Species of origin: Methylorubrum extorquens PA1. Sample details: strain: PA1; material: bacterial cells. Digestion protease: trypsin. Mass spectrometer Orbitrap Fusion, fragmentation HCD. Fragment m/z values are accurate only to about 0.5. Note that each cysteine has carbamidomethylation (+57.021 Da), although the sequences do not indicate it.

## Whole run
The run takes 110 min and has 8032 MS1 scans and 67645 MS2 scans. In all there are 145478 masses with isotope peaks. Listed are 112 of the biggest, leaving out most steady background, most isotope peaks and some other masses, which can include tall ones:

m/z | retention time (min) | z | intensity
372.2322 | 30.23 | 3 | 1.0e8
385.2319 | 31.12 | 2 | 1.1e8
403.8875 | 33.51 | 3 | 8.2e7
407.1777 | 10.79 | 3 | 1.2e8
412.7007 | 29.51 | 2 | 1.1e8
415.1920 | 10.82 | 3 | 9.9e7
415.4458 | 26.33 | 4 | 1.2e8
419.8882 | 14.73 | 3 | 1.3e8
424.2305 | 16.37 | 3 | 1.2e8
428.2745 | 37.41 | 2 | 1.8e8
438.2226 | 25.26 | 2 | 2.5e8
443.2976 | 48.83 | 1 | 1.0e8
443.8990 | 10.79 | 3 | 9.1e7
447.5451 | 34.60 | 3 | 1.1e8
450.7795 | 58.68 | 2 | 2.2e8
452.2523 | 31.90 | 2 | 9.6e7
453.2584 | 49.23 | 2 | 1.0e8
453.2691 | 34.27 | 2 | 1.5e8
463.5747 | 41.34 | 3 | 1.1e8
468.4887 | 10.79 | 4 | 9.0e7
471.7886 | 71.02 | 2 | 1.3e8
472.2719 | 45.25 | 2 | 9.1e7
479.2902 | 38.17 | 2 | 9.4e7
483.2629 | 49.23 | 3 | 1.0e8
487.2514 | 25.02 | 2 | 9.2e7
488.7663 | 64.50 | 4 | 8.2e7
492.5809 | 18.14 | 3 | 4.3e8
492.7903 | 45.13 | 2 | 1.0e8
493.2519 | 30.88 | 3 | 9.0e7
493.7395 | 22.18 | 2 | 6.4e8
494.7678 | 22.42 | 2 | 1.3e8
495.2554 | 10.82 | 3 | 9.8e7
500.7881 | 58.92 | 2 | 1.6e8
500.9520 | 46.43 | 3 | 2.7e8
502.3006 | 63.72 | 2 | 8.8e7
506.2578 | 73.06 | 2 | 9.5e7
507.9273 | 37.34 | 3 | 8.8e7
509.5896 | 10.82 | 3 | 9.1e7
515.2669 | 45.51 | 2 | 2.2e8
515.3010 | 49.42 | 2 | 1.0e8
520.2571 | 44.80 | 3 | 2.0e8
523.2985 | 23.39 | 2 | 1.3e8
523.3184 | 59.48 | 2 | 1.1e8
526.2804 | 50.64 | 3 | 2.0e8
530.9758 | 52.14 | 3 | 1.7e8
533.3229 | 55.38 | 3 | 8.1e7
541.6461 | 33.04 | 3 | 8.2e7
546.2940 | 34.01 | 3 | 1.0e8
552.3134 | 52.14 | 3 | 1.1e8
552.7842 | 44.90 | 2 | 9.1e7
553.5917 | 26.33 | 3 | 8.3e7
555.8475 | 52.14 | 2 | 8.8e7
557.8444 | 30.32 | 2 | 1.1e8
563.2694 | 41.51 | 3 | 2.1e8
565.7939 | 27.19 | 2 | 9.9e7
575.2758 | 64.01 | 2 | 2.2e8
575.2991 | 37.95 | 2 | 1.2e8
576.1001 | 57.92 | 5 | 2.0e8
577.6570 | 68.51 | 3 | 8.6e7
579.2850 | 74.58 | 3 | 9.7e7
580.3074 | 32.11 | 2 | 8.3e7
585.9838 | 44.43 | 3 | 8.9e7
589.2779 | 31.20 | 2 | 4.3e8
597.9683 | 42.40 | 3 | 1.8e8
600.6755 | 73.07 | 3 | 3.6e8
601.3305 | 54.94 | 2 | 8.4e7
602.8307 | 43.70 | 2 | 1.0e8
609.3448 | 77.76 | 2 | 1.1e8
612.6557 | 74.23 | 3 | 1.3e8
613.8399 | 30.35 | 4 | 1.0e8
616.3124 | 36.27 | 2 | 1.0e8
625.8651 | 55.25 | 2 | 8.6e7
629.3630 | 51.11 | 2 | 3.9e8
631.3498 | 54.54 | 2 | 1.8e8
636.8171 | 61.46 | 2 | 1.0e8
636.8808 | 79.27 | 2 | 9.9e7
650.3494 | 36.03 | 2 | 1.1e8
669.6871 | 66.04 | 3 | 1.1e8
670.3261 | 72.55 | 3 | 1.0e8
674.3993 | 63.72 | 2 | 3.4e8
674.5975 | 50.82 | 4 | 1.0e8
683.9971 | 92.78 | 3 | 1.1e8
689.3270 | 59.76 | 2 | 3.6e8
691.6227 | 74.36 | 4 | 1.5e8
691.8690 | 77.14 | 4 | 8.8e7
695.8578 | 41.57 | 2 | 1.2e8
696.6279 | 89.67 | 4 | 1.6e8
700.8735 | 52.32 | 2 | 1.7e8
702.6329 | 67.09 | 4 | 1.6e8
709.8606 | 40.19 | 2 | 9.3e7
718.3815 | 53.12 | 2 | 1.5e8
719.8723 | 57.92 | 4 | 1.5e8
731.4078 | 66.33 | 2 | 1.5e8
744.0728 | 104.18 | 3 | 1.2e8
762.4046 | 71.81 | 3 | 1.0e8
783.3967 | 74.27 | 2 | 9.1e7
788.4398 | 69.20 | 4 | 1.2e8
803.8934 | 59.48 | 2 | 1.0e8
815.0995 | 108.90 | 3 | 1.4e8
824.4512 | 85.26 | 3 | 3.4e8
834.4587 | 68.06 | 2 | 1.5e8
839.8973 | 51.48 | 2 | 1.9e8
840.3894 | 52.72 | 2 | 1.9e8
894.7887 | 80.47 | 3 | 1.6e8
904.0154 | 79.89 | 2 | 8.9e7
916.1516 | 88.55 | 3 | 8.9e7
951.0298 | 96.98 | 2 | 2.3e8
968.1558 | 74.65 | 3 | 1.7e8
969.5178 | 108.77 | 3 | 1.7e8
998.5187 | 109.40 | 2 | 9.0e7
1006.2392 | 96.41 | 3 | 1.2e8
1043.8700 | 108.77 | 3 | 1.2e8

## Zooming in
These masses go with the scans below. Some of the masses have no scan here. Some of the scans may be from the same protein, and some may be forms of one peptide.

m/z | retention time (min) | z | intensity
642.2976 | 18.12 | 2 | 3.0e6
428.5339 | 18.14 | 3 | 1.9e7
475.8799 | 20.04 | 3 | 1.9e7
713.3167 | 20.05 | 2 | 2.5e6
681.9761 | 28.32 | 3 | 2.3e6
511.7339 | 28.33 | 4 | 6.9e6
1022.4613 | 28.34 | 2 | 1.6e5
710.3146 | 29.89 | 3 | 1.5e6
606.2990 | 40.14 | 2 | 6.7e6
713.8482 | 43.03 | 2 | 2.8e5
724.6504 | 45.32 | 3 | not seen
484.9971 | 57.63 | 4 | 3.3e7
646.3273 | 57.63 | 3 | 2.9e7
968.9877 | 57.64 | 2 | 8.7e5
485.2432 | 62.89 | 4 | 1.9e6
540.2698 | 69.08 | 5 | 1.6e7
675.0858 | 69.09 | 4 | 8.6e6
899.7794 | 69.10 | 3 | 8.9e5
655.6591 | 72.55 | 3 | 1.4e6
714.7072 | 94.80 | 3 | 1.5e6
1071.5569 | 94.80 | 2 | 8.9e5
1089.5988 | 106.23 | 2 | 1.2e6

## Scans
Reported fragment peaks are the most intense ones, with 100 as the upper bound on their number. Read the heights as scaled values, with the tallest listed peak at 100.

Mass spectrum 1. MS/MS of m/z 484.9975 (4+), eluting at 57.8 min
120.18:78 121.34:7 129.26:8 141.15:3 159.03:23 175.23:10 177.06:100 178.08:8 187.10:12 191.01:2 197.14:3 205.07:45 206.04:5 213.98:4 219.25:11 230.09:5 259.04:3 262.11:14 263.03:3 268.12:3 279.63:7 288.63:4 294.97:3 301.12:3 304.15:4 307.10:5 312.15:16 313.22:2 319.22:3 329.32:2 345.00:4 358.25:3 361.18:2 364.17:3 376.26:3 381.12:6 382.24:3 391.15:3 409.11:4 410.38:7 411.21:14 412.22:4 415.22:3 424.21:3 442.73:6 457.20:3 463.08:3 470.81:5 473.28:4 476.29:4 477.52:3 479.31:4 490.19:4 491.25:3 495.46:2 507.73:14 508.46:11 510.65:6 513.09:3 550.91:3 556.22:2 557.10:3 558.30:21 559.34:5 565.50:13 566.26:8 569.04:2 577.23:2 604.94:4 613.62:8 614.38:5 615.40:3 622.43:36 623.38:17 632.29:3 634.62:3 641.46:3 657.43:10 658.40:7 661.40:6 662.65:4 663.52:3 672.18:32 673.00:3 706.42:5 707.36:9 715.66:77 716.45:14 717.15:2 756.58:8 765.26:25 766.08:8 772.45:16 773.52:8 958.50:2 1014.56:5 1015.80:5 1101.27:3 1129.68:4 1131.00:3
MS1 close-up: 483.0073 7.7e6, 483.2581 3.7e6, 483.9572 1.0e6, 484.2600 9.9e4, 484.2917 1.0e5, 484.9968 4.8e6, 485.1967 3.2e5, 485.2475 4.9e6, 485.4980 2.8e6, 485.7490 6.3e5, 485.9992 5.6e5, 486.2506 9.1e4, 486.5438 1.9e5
Identified fragments: y1 +R at 175.23 | y2 +H at 312.15 | y3 +V at 411.21 | y4 +F at 558.30 | y5 +V at 657.43 | y6 +D at 772.45 | y9 +GGK at 1014.56 | y9++ at 507.73 | y10++ +D at 565.50 | y11++ +N at 622.43 | y12++ +V at 672.18 | y13++ +S at 715.66 | y14++ +V at 765.26 | b2 +GF at 205.07 | b3 +G at 262.11 | b4 +F at 409.11 | b2-H2O at 187.10 | b4-H2O at 391.15 | b5-H2O at 490.19 | b6-H2O at 577.23 | a2 at 177.06 | imm(F) at 120.18 | y3 M+1 at 412.22 | y4 M+1 at 559.34 | y6 M+1 at 773.52
Best candidate: GFGFVSVNDGGKDVFVHR, confident
From: Putative transcriptional regulator, cold shock protein (TK0001_2794, A0A1P8QSU0, Methylorubrum extorquens)

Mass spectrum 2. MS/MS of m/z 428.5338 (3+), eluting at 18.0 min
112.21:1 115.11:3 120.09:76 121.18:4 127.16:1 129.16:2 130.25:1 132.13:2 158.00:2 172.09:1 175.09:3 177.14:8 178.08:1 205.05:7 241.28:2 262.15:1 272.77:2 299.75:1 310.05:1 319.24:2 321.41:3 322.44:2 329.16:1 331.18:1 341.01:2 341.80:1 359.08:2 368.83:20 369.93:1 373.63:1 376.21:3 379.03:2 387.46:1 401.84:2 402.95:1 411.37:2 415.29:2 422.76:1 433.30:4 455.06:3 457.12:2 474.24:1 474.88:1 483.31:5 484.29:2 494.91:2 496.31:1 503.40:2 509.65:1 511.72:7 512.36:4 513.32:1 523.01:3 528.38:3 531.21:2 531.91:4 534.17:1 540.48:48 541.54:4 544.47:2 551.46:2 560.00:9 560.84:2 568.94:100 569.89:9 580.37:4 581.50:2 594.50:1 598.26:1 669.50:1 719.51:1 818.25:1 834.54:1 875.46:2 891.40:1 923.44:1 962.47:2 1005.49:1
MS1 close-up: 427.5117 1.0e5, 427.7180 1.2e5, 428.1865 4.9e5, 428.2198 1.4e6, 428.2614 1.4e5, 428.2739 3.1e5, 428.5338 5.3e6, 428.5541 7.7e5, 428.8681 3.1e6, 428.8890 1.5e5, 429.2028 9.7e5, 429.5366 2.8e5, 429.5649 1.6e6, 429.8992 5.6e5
Identified fragments: y1 +R at 175.09 | y6 at 580.37 | y7++ +R at 368.83 | y12++ at 540.48 | y13++ +G at 568.94 | b2 +FG at 205.05 | y13-H2O++ at 560.00 | a2 at 177.14 | imm(F) at 120.09
Best candidate: FGGGGGDRFGGGSR, confident
From: Putative transcriptional regulator, cold shock protein (TK0001_2794, A0A1P8QSU0, Methylorubrum extorquens)

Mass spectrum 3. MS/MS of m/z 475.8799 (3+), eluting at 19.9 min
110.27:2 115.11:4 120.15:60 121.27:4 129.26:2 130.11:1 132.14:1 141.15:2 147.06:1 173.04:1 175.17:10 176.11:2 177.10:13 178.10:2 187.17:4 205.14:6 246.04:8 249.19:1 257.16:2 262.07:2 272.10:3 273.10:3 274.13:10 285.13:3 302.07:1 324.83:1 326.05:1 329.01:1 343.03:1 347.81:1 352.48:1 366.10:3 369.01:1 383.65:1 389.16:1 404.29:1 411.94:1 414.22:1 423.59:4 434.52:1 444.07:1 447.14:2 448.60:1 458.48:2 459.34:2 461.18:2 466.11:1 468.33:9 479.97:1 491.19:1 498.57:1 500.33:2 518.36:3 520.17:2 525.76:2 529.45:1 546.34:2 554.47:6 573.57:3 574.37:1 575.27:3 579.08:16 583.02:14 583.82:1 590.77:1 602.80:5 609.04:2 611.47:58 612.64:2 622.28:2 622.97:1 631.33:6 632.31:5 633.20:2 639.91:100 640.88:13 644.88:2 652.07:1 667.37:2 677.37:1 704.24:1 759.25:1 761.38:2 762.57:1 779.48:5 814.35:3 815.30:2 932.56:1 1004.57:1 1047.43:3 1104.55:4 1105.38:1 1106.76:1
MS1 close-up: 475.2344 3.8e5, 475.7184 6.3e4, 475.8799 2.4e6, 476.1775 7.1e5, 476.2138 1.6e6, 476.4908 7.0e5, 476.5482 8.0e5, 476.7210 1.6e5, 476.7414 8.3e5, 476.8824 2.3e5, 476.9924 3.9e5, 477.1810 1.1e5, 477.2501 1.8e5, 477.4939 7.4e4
Identified fragments: y1 +R at 175.17 | y5 at 461.18 | y6 +G at 518.36 | y7 +G at 575.27 | y9 +FG at 779.48 | y10++ +R at 468.33 | y12++ +GD at 554.47 | y13++ +G at 583.02 | y14++ +G at 611.47 | y15++ +G at 639.91 | b2 +FG at 205.14 | b3 +G at 262.07 | b6++ +GGD at 246.04 | y2-H2O at 272.10 | y2-NH3 at 273.10 | b2-H2O at 187.17 | a2 at 177.10 | imm(F) at 120.15
Best candidate: FGGGGDRFGGGGGGDR, confident
From: Putative transcriptional regulator, cold shock protein (TK0001_2794, A0A1P8QSU0, Methylorubrum extorquens)

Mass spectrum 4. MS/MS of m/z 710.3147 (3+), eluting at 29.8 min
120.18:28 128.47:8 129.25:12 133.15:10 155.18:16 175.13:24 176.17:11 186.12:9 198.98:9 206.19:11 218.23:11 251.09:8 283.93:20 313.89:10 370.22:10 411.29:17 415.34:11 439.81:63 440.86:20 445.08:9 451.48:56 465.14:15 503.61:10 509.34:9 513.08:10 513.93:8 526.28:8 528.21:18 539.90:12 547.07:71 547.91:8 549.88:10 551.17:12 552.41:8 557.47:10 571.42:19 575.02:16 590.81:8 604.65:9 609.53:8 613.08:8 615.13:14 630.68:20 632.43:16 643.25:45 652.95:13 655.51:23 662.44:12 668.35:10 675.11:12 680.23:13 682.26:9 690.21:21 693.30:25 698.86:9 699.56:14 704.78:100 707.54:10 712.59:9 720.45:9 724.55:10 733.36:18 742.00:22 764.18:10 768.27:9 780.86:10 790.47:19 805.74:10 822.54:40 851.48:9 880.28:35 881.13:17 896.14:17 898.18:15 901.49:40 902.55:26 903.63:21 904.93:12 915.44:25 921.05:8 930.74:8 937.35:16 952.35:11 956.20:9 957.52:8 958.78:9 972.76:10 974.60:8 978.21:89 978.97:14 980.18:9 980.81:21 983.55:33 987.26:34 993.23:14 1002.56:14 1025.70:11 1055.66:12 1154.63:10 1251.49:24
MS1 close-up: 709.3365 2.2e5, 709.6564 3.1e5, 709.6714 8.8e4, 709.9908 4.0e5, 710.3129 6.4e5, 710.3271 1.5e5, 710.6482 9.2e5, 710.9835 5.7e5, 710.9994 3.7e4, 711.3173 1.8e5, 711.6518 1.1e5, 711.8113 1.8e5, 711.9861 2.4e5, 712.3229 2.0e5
Identified fragments: y1 +R at 175.13 | y9++ at 439.81 | y16++ at 668.35 | y17++ +F at 742.00 | y18+++ +R at 547.07 | b9 at 851.48 | b15 at 1251.49 | b23++ at 978.21 | imm(F) at 120.18
Best candidate: FGGGGDRFGGGGGGDRFGGGGGDR, tentative
From: Putative transcriptional regulator, cold shock protein (TK0001_2794, A0A1P8QSU0, Methylorubrum extorquens), if the peptide is right

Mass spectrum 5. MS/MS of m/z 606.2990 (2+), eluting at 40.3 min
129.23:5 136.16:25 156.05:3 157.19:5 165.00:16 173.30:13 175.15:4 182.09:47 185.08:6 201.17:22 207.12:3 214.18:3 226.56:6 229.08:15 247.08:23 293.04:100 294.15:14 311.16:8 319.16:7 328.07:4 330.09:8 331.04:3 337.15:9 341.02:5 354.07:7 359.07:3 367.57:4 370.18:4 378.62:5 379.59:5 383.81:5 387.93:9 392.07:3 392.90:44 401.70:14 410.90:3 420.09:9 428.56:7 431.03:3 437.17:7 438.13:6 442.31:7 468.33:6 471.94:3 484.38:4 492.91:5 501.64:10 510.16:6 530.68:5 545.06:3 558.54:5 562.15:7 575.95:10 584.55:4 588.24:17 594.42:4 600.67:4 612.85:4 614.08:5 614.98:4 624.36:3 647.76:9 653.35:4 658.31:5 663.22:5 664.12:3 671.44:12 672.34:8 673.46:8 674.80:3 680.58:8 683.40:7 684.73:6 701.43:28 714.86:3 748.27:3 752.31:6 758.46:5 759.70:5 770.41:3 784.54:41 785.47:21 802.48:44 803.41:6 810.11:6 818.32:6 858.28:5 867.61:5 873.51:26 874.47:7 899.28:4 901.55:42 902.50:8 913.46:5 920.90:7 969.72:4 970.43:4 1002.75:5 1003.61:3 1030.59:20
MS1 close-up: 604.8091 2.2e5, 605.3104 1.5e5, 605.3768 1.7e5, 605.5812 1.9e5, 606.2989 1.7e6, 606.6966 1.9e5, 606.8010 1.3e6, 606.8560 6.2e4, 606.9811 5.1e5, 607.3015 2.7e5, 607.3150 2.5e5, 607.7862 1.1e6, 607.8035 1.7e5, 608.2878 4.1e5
Identified fragments: y1 +Y at 182.09 | y2 +E at 311.16 | y5 +ITV at 624.36 | b2 +GR at 214.18 | b6 at 588.24 | b7 +I at 701.43 | b8 +T at 802.48 | b9 +V at 901.55 | b10 +E at 1030.59 | b5-NH3 at 484.38 | b7-H2O at 683.40 | b8-H2O at 784.54 | b8-H2O++ at 392.90 | a7 at 673.46 | a9 at 873.51 | imm(Y) at 136.16 | b8 M+1 at 803.41 | b9 M+1 at 902.50
Best candidate: GREASSITVEY, confident
From: Putative transcriptional regulator, cold shock protein (TK0001_2794, A0A1P8QSU0, Methylorubrum extorquens)

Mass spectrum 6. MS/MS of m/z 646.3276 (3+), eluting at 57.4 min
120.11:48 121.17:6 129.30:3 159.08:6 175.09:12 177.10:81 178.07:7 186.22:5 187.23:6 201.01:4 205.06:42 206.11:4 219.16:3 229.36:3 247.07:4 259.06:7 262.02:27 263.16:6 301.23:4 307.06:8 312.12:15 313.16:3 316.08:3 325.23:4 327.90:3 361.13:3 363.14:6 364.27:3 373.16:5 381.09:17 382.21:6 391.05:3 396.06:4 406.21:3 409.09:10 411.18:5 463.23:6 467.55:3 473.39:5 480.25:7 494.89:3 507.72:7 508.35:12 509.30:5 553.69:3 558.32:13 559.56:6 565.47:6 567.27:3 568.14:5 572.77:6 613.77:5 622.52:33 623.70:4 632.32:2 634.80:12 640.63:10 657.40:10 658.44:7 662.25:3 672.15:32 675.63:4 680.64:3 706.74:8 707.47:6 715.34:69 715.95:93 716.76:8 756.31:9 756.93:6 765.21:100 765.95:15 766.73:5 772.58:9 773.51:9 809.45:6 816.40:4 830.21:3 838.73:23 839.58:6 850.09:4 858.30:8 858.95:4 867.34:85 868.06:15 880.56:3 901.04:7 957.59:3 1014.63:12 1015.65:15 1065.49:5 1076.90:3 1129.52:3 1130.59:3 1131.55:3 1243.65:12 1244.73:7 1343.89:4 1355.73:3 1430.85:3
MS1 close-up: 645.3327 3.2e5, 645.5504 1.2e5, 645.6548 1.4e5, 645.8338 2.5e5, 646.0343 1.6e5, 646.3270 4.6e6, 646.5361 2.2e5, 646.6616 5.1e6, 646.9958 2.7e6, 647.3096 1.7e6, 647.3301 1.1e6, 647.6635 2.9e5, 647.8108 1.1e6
The same neutral mass as scan 1, at another charge and at about the same time. The peaks in common include that scan's y6, y9, y9++, y10++, y11++, y12++, y13++ and y14++.
Identified fragments: y1 +R at 175.09 | y2 +H at 312.12 | y3 +V at 411.18 | y4 +F at 558.32 | y5 +V at 657.40 | y6 +D at 772.58 | y8 +GK at 957.59 | y9 +G at 1014.63 | y9++ at 507.72 | y10 +D at 1129.52 | y10++ at 565.47 | y11 +N at 1243.65 | y11++ at 622.52 | y12++ +V at 672.15 | y13++ +S at 715.34 | y14++ +V at 765.21 | y15++ +F at 838.73 | y16++ +G at 867.34 | b2 +GF at 205.06 | b3 +G at 262.02 | b4 +F at 409.09 | a2 at 177.10 | a4 at 381.09 | a5 at 480.25 | y14-NH3++ or y14-H2O++ at 756.31 | imm(F) at 120.11 | y11 M+1 at 1244.73
Best candidate: GFGFVSVNDGGKDVFVHR, confident
From: Putative transcriptional regulator, cold shock protein (TK0001_2794, A0A1P8QSU0, Methylorubrum extorquens)

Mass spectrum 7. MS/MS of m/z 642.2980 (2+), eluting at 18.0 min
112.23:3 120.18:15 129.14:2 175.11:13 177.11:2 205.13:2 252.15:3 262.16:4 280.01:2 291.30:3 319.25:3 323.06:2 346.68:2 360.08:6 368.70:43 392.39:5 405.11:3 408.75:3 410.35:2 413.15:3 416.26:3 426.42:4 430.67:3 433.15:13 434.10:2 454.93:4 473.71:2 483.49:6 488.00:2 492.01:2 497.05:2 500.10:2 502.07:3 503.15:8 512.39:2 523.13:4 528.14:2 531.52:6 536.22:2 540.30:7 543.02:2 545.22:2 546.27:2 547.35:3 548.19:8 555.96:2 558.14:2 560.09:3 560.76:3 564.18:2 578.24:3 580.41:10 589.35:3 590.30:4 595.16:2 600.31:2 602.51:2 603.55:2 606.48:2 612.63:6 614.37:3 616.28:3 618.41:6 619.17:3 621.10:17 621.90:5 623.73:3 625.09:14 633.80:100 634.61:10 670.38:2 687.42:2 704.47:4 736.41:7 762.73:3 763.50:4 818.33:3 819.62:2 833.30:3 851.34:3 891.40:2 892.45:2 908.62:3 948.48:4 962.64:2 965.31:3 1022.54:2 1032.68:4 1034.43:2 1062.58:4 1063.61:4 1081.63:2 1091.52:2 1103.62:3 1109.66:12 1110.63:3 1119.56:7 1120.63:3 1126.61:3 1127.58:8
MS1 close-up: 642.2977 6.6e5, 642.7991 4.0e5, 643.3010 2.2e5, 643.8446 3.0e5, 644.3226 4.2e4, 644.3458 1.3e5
The same neutral mass as scan 2, at another charge and at about the same time. Recurring here: scan 2's b2, y1, y6 and y7++.
Identified fragments: y1 +R at 175.11 | y6 at 580.41 | y7 +R at 736.41 | y7++ at 368.70 | b2 +FG at 205.13 | b7 at 548.19 | b13 at 1109.66 | b13-H2O at 1091.52 | a2 at 177.11 | b6 or y5 at 433.15 | b13 M+1 at 1110.63
Best candidate: FGGGGGDRFGGGSR, confident
From: Putative transcriptional regulator, cold shock protein (TK0001_2794, A0A1P8QSU0, Methylorubrum extorquens)

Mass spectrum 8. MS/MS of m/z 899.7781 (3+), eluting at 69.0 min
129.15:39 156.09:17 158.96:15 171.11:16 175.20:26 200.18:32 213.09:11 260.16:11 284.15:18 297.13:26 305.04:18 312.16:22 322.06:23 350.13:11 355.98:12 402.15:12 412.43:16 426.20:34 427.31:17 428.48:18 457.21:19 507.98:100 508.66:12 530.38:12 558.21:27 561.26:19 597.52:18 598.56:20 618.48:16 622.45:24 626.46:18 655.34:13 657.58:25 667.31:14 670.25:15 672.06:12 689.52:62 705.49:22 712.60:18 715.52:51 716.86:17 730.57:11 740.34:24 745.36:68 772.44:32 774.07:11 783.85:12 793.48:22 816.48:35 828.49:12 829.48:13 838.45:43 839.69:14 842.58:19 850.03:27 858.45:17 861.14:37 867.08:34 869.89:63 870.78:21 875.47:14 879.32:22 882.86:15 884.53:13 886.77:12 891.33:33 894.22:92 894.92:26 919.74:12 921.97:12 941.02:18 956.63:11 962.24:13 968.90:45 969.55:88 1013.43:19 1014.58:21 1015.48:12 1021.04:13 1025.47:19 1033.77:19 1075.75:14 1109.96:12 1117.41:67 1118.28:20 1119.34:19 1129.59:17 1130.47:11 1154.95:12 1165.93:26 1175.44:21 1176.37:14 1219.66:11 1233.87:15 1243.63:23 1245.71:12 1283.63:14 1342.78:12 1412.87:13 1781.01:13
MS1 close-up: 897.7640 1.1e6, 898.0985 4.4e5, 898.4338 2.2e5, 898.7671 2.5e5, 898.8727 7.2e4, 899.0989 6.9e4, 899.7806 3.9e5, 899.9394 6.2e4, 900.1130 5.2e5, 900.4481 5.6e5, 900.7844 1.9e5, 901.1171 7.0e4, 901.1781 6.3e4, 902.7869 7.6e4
Compared with scan 6, the neutral mass is about 760.35 Da heavier. The peaks in common include that scan's y9++, y10, y11, y11++, y12++, y13++, y15++ and y16++.
Identified fragments: y1 +R at 175.20 | y2 +H at 312.16 | y4 +FV at 558.21 | y5 +V at 657.58 | y6 +D at 772.44 | y9 +GGK at 1014.58 | y9++ at 507.98 | y10 +D at 1129.59 | y11 +N at 1243.63 | y11++ at 622.45 | y12 +V at 1342.78 | y12++ at 672.06 | y13++ +S at 715.52 | y15++ +FV at 838.45 | y16++ +G at 867.08 | y18++ +GF at 968.90 | y19+++ +K at 689.52 | y21++ +PA at 1117.41 | y21+++ at 745.36 | b2 +WY at 350.13 | b15++ at 842.58 | b19++ at 1021.04 | prec-H2O+++ at 894.22 | y9 M+1 at 1015.48 | y10 M+1 at 1130.47
Best candidate: WYDPAKGFGFVSVNDGGKDVFVHR, confident
From: Putative transcriptional regulator, cold shock protein (TK0001_2794, A0A1P8QSU0, Methylorubrum extorquens)

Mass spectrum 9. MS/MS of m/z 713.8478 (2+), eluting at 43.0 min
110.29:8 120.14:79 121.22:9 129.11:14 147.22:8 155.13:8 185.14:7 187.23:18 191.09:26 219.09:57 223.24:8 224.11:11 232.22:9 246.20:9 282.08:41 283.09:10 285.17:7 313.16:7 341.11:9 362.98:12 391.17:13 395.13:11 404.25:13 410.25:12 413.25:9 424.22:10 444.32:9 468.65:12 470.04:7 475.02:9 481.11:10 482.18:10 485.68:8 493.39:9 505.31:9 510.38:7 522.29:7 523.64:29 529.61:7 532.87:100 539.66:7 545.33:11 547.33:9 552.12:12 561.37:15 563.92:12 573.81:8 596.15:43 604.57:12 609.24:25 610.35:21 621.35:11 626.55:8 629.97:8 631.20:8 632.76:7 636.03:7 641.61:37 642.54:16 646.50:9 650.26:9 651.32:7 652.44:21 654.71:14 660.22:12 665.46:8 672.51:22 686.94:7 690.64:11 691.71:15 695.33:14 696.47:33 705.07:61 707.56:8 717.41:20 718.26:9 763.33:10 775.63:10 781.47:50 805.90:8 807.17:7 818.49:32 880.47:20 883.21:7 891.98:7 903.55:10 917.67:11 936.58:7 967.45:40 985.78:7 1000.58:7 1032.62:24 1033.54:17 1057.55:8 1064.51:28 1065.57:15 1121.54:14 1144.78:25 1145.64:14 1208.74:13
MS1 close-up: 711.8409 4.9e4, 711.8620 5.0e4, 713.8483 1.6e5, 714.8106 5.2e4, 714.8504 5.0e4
Identified fragments: y1 +K at 147.22 | y2 +V at 246.20 | y4 +GT at 404.25 | y5 +T at 505.31 | y6 +M(ox) at 652.44 | y7 +E at 781.47 | y7++ at 391.17 | y8 +V at 880.47 | y9 +S at 967.45 | y10 +P at 1064.51 | y10++ at 532.87 | y11 +G at 1121.54 | y11++ at 561.37 | b2 +FA at 219.09 | b6 at 547.33 | y1-H2O at 129.11 | y7-H2O at 763.33 | a2 at 191.09 | prec-H2O++ at 705.07 | y10 M+1 at 1065.57
Best candidate: FASGPSVEM(ox)TGTVK, confident
From: Putative transcriptional regulator, cold shock protein (TK0001_2794, A0A1P8QSU0, Methylorubrum extorquens)

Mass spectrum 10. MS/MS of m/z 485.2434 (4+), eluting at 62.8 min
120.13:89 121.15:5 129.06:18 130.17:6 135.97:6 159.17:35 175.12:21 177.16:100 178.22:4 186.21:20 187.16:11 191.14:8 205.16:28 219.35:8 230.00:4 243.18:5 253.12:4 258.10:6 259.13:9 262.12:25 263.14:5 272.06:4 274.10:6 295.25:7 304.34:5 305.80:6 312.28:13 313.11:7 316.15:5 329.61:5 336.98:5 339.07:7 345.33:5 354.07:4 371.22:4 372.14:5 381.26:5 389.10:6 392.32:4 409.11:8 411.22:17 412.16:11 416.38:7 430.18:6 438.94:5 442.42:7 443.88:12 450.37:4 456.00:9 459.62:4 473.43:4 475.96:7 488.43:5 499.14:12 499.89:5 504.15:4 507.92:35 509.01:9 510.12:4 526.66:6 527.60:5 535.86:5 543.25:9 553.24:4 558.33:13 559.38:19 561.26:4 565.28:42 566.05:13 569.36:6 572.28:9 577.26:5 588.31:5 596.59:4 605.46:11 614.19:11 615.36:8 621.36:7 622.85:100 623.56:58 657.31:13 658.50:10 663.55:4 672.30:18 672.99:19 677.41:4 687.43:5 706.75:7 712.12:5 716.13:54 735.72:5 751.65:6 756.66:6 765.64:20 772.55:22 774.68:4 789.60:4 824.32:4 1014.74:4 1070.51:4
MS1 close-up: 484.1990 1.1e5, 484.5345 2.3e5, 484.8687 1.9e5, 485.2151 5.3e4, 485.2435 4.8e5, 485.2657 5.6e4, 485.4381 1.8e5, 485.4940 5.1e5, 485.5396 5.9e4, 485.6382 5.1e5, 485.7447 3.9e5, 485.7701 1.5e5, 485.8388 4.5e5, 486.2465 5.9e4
Relative to scan 6, the neutral mass is about 0.98 Da heavier. Shared peaks include scan 6's y4, y5, y6, y9++, y10++, y11++, y12++ and y14++.
Identified fragments: y1 +R at 175.12 | y2 +H at 312.28 | y3 +V at 411.22 | y4 +F at 558.33 | y5 +V at 657.31 | y6 +D at 772.55 | y9++ +GGK at 507.92 | y10++ +D at 565.28 | y11++ +N(deam) at 622.85 | y12++ +V at 672.30 | y13++ +S at 716.13 | y14++ +V at 765.64 | b2 +GF at 205.16 | b3 +G at 262.12 | b4 +F at 409.11 | b6-H2O at 577.26 | a2 at 177.16 | imm(F) at 120.13
Best candidate: GFGFVSVN(deam)DGGKDVFVHR, confident
From: Putative transcriptional regulator, cold shock protein (TK0001_2794, A0A1P8QSU0, Methylorubrum extorquens)

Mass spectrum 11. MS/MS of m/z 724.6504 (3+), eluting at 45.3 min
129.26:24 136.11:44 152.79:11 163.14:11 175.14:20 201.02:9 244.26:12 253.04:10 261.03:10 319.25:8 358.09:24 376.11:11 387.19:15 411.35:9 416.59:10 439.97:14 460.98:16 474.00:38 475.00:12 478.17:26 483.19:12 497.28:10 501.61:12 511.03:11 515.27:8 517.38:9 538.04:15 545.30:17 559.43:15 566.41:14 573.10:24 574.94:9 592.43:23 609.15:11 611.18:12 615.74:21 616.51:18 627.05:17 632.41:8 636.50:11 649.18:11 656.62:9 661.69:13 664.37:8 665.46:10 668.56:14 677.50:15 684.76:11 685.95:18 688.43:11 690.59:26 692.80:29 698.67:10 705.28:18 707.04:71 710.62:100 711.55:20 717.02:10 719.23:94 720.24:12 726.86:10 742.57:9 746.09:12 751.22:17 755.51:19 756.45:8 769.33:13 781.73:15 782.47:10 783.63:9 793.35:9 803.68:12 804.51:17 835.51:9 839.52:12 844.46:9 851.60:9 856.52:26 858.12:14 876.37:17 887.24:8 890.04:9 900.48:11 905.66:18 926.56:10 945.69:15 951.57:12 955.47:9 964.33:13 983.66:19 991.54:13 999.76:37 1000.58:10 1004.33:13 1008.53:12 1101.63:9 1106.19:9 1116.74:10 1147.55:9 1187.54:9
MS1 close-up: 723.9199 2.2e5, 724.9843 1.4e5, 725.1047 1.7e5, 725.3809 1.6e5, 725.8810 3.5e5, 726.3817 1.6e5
Identified fragments: no ion series assigned
Best candidate: unassigned

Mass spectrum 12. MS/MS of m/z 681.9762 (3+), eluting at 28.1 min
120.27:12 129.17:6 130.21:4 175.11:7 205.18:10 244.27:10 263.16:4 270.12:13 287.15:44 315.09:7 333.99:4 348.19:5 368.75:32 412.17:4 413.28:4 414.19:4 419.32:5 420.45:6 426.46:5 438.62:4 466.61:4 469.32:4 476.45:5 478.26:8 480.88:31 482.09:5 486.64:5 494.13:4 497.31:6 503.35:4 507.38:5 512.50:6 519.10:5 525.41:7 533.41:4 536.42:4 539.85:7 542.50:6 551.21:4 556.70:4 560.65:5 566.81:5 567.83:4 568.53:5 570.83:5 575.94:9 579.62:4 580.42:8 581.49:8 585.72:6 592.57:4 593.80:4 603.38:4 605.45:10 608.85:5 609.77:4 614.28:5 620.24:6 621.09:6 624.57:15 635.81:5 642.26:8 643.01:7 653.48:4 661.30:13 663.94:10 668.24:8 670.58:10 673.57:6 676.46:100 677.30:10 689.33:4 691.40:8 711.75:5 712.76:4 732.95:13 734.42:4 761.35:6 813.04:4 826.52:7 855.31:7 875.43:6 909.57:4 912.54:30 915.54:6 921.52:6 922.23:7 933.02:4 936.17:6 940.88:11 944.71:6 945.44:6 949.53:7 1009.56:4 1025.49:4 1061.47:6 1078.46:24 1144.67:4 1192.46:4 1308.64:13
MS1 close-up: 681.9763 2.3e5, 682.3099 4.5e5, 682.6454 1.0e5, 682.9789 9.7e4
Relative to scan 7, this peptide measures about 760.33 Da heavier. The peaks in common include that scan's b2, y1, y6 and y7++. Shifted by that mass: scan 7's b7 to 1308.64 (b16 here).
Identified fragments: y1 +R at 175.11 | y6 at 580.42 | y7++ +R at 368.75 | y15+++ at 480.88 | b2 +FG at 205.18 | b8 at 605.45 | b9 +R at 761.35 | b16 at 1308.64 | b17++ +R at 732.95 | y2-H2O or b3-H2O at 244.27 | y19+++ or b20+++ at 575.94 | prec-H2O+++ at 676.46 | imm(F) at 120.27
Best candidate: FGGGGGGDRFGGGGGDRFGGGSR, fairly confident
From: Putative transcriptional regulator, cold shock protein (TK0001_2794, A0A1P8QSU0, Methylorubrum extorquens)

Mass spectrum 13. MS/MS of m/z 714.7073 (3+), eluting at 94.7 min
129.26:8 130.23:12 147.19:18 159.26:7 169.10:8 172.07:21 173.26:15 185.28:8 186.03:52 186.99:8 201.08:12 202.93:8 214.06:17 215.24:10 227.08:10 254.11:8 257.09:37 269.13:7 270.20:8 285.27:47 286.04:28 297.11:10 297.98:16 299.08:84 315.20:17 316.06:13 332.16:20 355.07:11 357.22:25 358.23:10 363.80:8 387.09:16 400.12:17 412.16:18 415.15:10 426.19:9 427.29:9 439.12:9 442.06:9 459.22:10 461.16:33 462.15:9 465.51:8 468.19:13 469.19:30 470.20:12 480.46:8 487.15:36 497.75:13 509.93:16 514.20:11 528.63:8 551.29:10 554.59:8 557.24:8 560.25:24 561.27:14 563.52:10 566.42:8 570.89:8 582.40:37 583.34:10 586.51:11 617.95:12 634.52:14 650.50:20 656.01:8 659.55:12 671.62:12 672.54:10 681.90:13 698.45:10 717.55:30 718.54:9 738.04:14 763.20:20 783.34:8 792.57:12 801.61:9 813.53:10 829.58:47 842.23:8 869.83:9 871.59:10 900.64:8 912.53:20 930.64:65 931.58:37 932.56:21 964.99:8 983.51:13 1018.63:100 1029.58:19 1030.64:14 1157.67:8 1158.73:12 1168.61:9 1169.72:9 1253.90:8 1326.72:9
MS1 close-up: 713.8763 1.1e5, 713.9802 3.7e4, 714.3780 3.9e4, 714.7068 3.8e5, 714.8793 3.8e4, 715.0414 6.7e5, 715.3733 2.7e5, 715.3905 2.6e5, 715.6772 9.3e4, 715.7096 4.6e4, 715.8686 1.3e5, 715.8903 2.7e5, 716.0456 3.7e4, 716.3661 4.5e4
Identified fragments: y1 +K at 147.19 | y3 +GQ at 332.16 | y4 +E at 461.16 | y5 +V at 560.25 | y6 +V at 659.55 | y8 +LG at 829.58 | y9 +T at 930.64 | y10 +V at 1029.58 | y11 +Q at 1157.67 | b2 +(carb)-AG at 172.07 | b3 +L at 285.27 | b4 +D at 400.12 | b5 +S at 487.15 | b11++ at 557.24 | y3-NH3 at 315.20 | y7-H2O at 698.45 | y9-H2O at 912.53 | b5-H2O at 469.19 | b6-H2O at 582.40 | a3 or y2-H2O at 257.09 | y4 M+1 at 462.15 | b5-H2O M+1 at 470.20 | b6-H2O M+1 at 583.34 | y9 M+1 at 931.58 | y10 M+1 at 1030.64
Best candidate: (carb)-AGLDSLAEGQQVTLGVVEGQK, fairly confident
From: Putative transcriptional regulator, cold shock protein (TK0001_2794, A0A1P8QSU0, Methylorubrum extorquens)

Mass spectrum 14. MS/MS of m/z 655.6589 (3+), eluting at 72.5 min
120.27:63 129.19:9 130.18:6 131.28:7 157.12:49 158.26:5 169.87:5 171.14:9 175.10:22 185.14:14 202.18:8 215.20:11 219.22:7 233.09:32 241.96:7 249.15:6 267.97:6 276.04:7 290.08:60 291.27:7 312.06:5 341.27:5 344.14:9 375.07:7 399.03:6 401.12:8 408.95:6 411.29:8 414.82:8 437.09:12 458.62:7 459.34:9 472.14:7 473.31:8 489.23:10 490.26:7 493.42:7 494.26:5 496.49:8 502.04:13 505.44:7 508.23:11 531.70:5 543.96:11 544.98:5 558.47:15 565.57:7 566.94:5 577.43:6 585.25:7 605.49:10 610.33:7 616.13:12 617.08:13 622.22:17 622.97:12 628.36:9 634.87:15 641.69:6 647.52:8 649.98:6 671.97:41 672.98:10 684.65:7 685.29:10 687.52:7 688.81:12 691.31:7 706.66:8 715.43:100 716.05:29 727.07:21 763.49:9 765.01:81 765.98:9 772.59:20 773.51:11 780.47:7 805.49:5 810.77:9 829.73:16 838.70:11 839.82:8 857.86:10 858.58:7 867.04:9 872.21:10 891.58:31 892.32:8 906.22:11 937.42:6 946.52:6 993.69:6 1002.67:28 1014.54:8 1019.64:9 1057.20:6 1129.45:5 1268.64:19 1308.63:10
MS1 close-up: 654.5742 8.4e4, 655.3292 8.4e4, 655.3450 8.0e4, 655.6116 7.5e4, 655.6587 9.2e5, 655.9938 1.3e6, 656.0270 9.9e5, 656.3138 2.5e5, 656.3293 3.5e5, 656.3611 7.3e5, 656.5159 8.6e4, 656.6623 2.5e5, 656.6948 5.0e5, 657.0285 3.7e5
Compared with scan 6, this peptide measures about 27.99 Da heavier. Shared peaks include scan 6's y10, y10++, y11++, y12++, y13++, y14++, y15++ and y16++. Shifted by that mass: that scan's b2 to 233.09, b3 to 290.08, b4 to 437.09.
Identified fragments: y1 +R at 175.10 | y3 +VH at 411.29 | y4 +F at 558.47 | y6 +DV at 772.59 | y9 +GGK at 1014.54 | y10 +D at 1129.45 | y10++ at 565.57 | y11++ +N at 622.22 | y12++ +V at 671.97 | y13++ +S at 715.43 | y14++ +V at 765.01 | y15++ +F at 838.70 | y16++ +G at 867.04 | b2 +(fo)-GF at 233.09 | b3 +G at 290.08 | b4 +F at 437.09 | b13 at 1308.63 | y1-H2O at 157.12 | b2-H2O at 215.20 | y9++ or a5 at 508.23 | imm(F) at 120.27 | y6 M+1 at 773.51
Best candidate: (fo)-GFGFVSVNDGGKDVFVHR, fairly confident
From: Putative transcriptional regulator, cold shock protein (TK0001_2794, A0A1P8QSU0, Methylorubrum extorquens)

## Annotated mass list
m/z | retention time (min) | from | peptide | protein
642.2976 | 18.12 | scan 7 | FGGGGGDRFGGGSR | Putative transcriptional regulator, cold shock protein (A0A1P8QSU0)
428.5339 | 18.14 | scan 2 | FGGGGGDRFGGGSR | Putative transcriptional regulator, cold shock protein (A0A1P8QSU0)
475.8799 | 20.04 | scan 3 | FGGGGDRFGGGGGGDR | Putative transcriptional regulator, cold shock protein (A0A1P8QSU0)
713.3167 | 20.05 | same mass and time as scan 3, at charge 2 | FGGGGDRFGGGGGGDR | Putative transcriptional regulator, cold shock protein (A0A1P8QSU0)
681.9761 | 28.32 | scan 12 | FGGGGGGDRFGGGGGDRFGGGSR | Putative transcriptional regulator, cold shock protein (A0A1P8QSU0)
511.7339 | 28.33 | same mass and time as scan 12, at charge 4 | FGGGGGGDRFGGGGGDRFGGGSR | Putative transcriptional regulator, cold shock protein (A0A1P8QSU0)
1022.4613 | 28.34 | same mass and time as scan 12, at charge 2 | FGGGGGGDRFGGGGGDRFGGGSR | Putative transcriptional regulator, cold shock protein (A0A1P8QSU0)
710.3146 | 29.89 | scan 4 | FGGGGDRFGGGGGGDRFGGGGGDR (only a guess) | Putative transcriptional regulator, cold shock protein (A0A1P8QSU0), if the peptide is right
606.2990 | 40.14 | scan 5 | GREASSITVEY | Putative transcriptional regulator, cold shock protein (A0A1P8QSU0)
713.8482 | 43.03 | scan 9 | FASGPSVEM(ox)TGTVK | Putative transcriptional regulator, cold shock protein (A0A1P8QSU0)
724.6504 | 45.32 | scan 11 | unassigned | -
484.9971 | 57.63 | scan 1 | GFGFVSVNDGGKDVFVHR | Putative transcriptional regulator, cold shock protein (A0A1P8QSU0)
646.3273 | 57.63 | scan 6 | GFGFVSVNDGGKDVFVHR | Putative transcriptional regulator, cold shock protein (A0A1P8QSU0)
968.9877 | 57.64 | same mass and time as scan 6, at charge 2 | GFGFVSVNDGGKDVFVHR | Putative transcriptional regulator, cold shock protein (A0A1P8QSU0)
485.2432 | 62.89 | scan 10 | GFGFVSVN(deam)DGGKDVFVHR | Putative transcriptional regulator, cold shock protein (A0A1P8QSU0)
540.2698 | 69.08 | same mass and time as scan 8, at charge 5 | WYDPAKGFGFVSVNDGGKDVFVHR | Putative transcriptional regulator, cold shock protein (A0A1P8QSU0)
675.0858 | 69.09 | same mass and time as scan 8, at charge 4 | WYDPAKGFGFVSVNDGGKDVFVHR | Putative transcriptional regulator, cold shock protein (A0A1P8QSU0)
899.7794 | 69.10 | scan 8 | WYDPAKGFGFVSVNDGGKDVFVHR | Putative transcriptional regulator, cold shock protein (A0A1P8QSU0)
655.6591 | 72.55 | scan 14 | (fo)-GFGFVSVNDGGKDVFVHR | Putative transcriptional regulator, cold shock protein (A0A1P8QSU0)
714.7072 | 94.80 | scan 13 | (carb)-AGLDSLAEGQQVTLGVVEGQK | Putative transcriptional regulator, cold shock protein (A0A1P8QSU0)
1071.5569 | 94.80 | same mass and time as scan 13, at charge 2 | (carb)-AGLDSLAEGQQVTLGVVEGQK | Putative transcriptional regulator, cold shock protein (A0A1P8QSU0)
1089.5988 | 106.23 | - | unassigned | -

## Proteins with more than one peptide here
- Scans 1, 2, 3, 5, 6, 7, 8, 9, 10, 12, 13 and 14: 8 peptides of Putative transcriptional regulator, cold shock protein (TK0001_2794, A0A1P8QSU0, Methylorubrum extorquens). These scans cover residues 160-189, 205-242 and 248-279 of its 279 residues. Scan 4 may belong here too.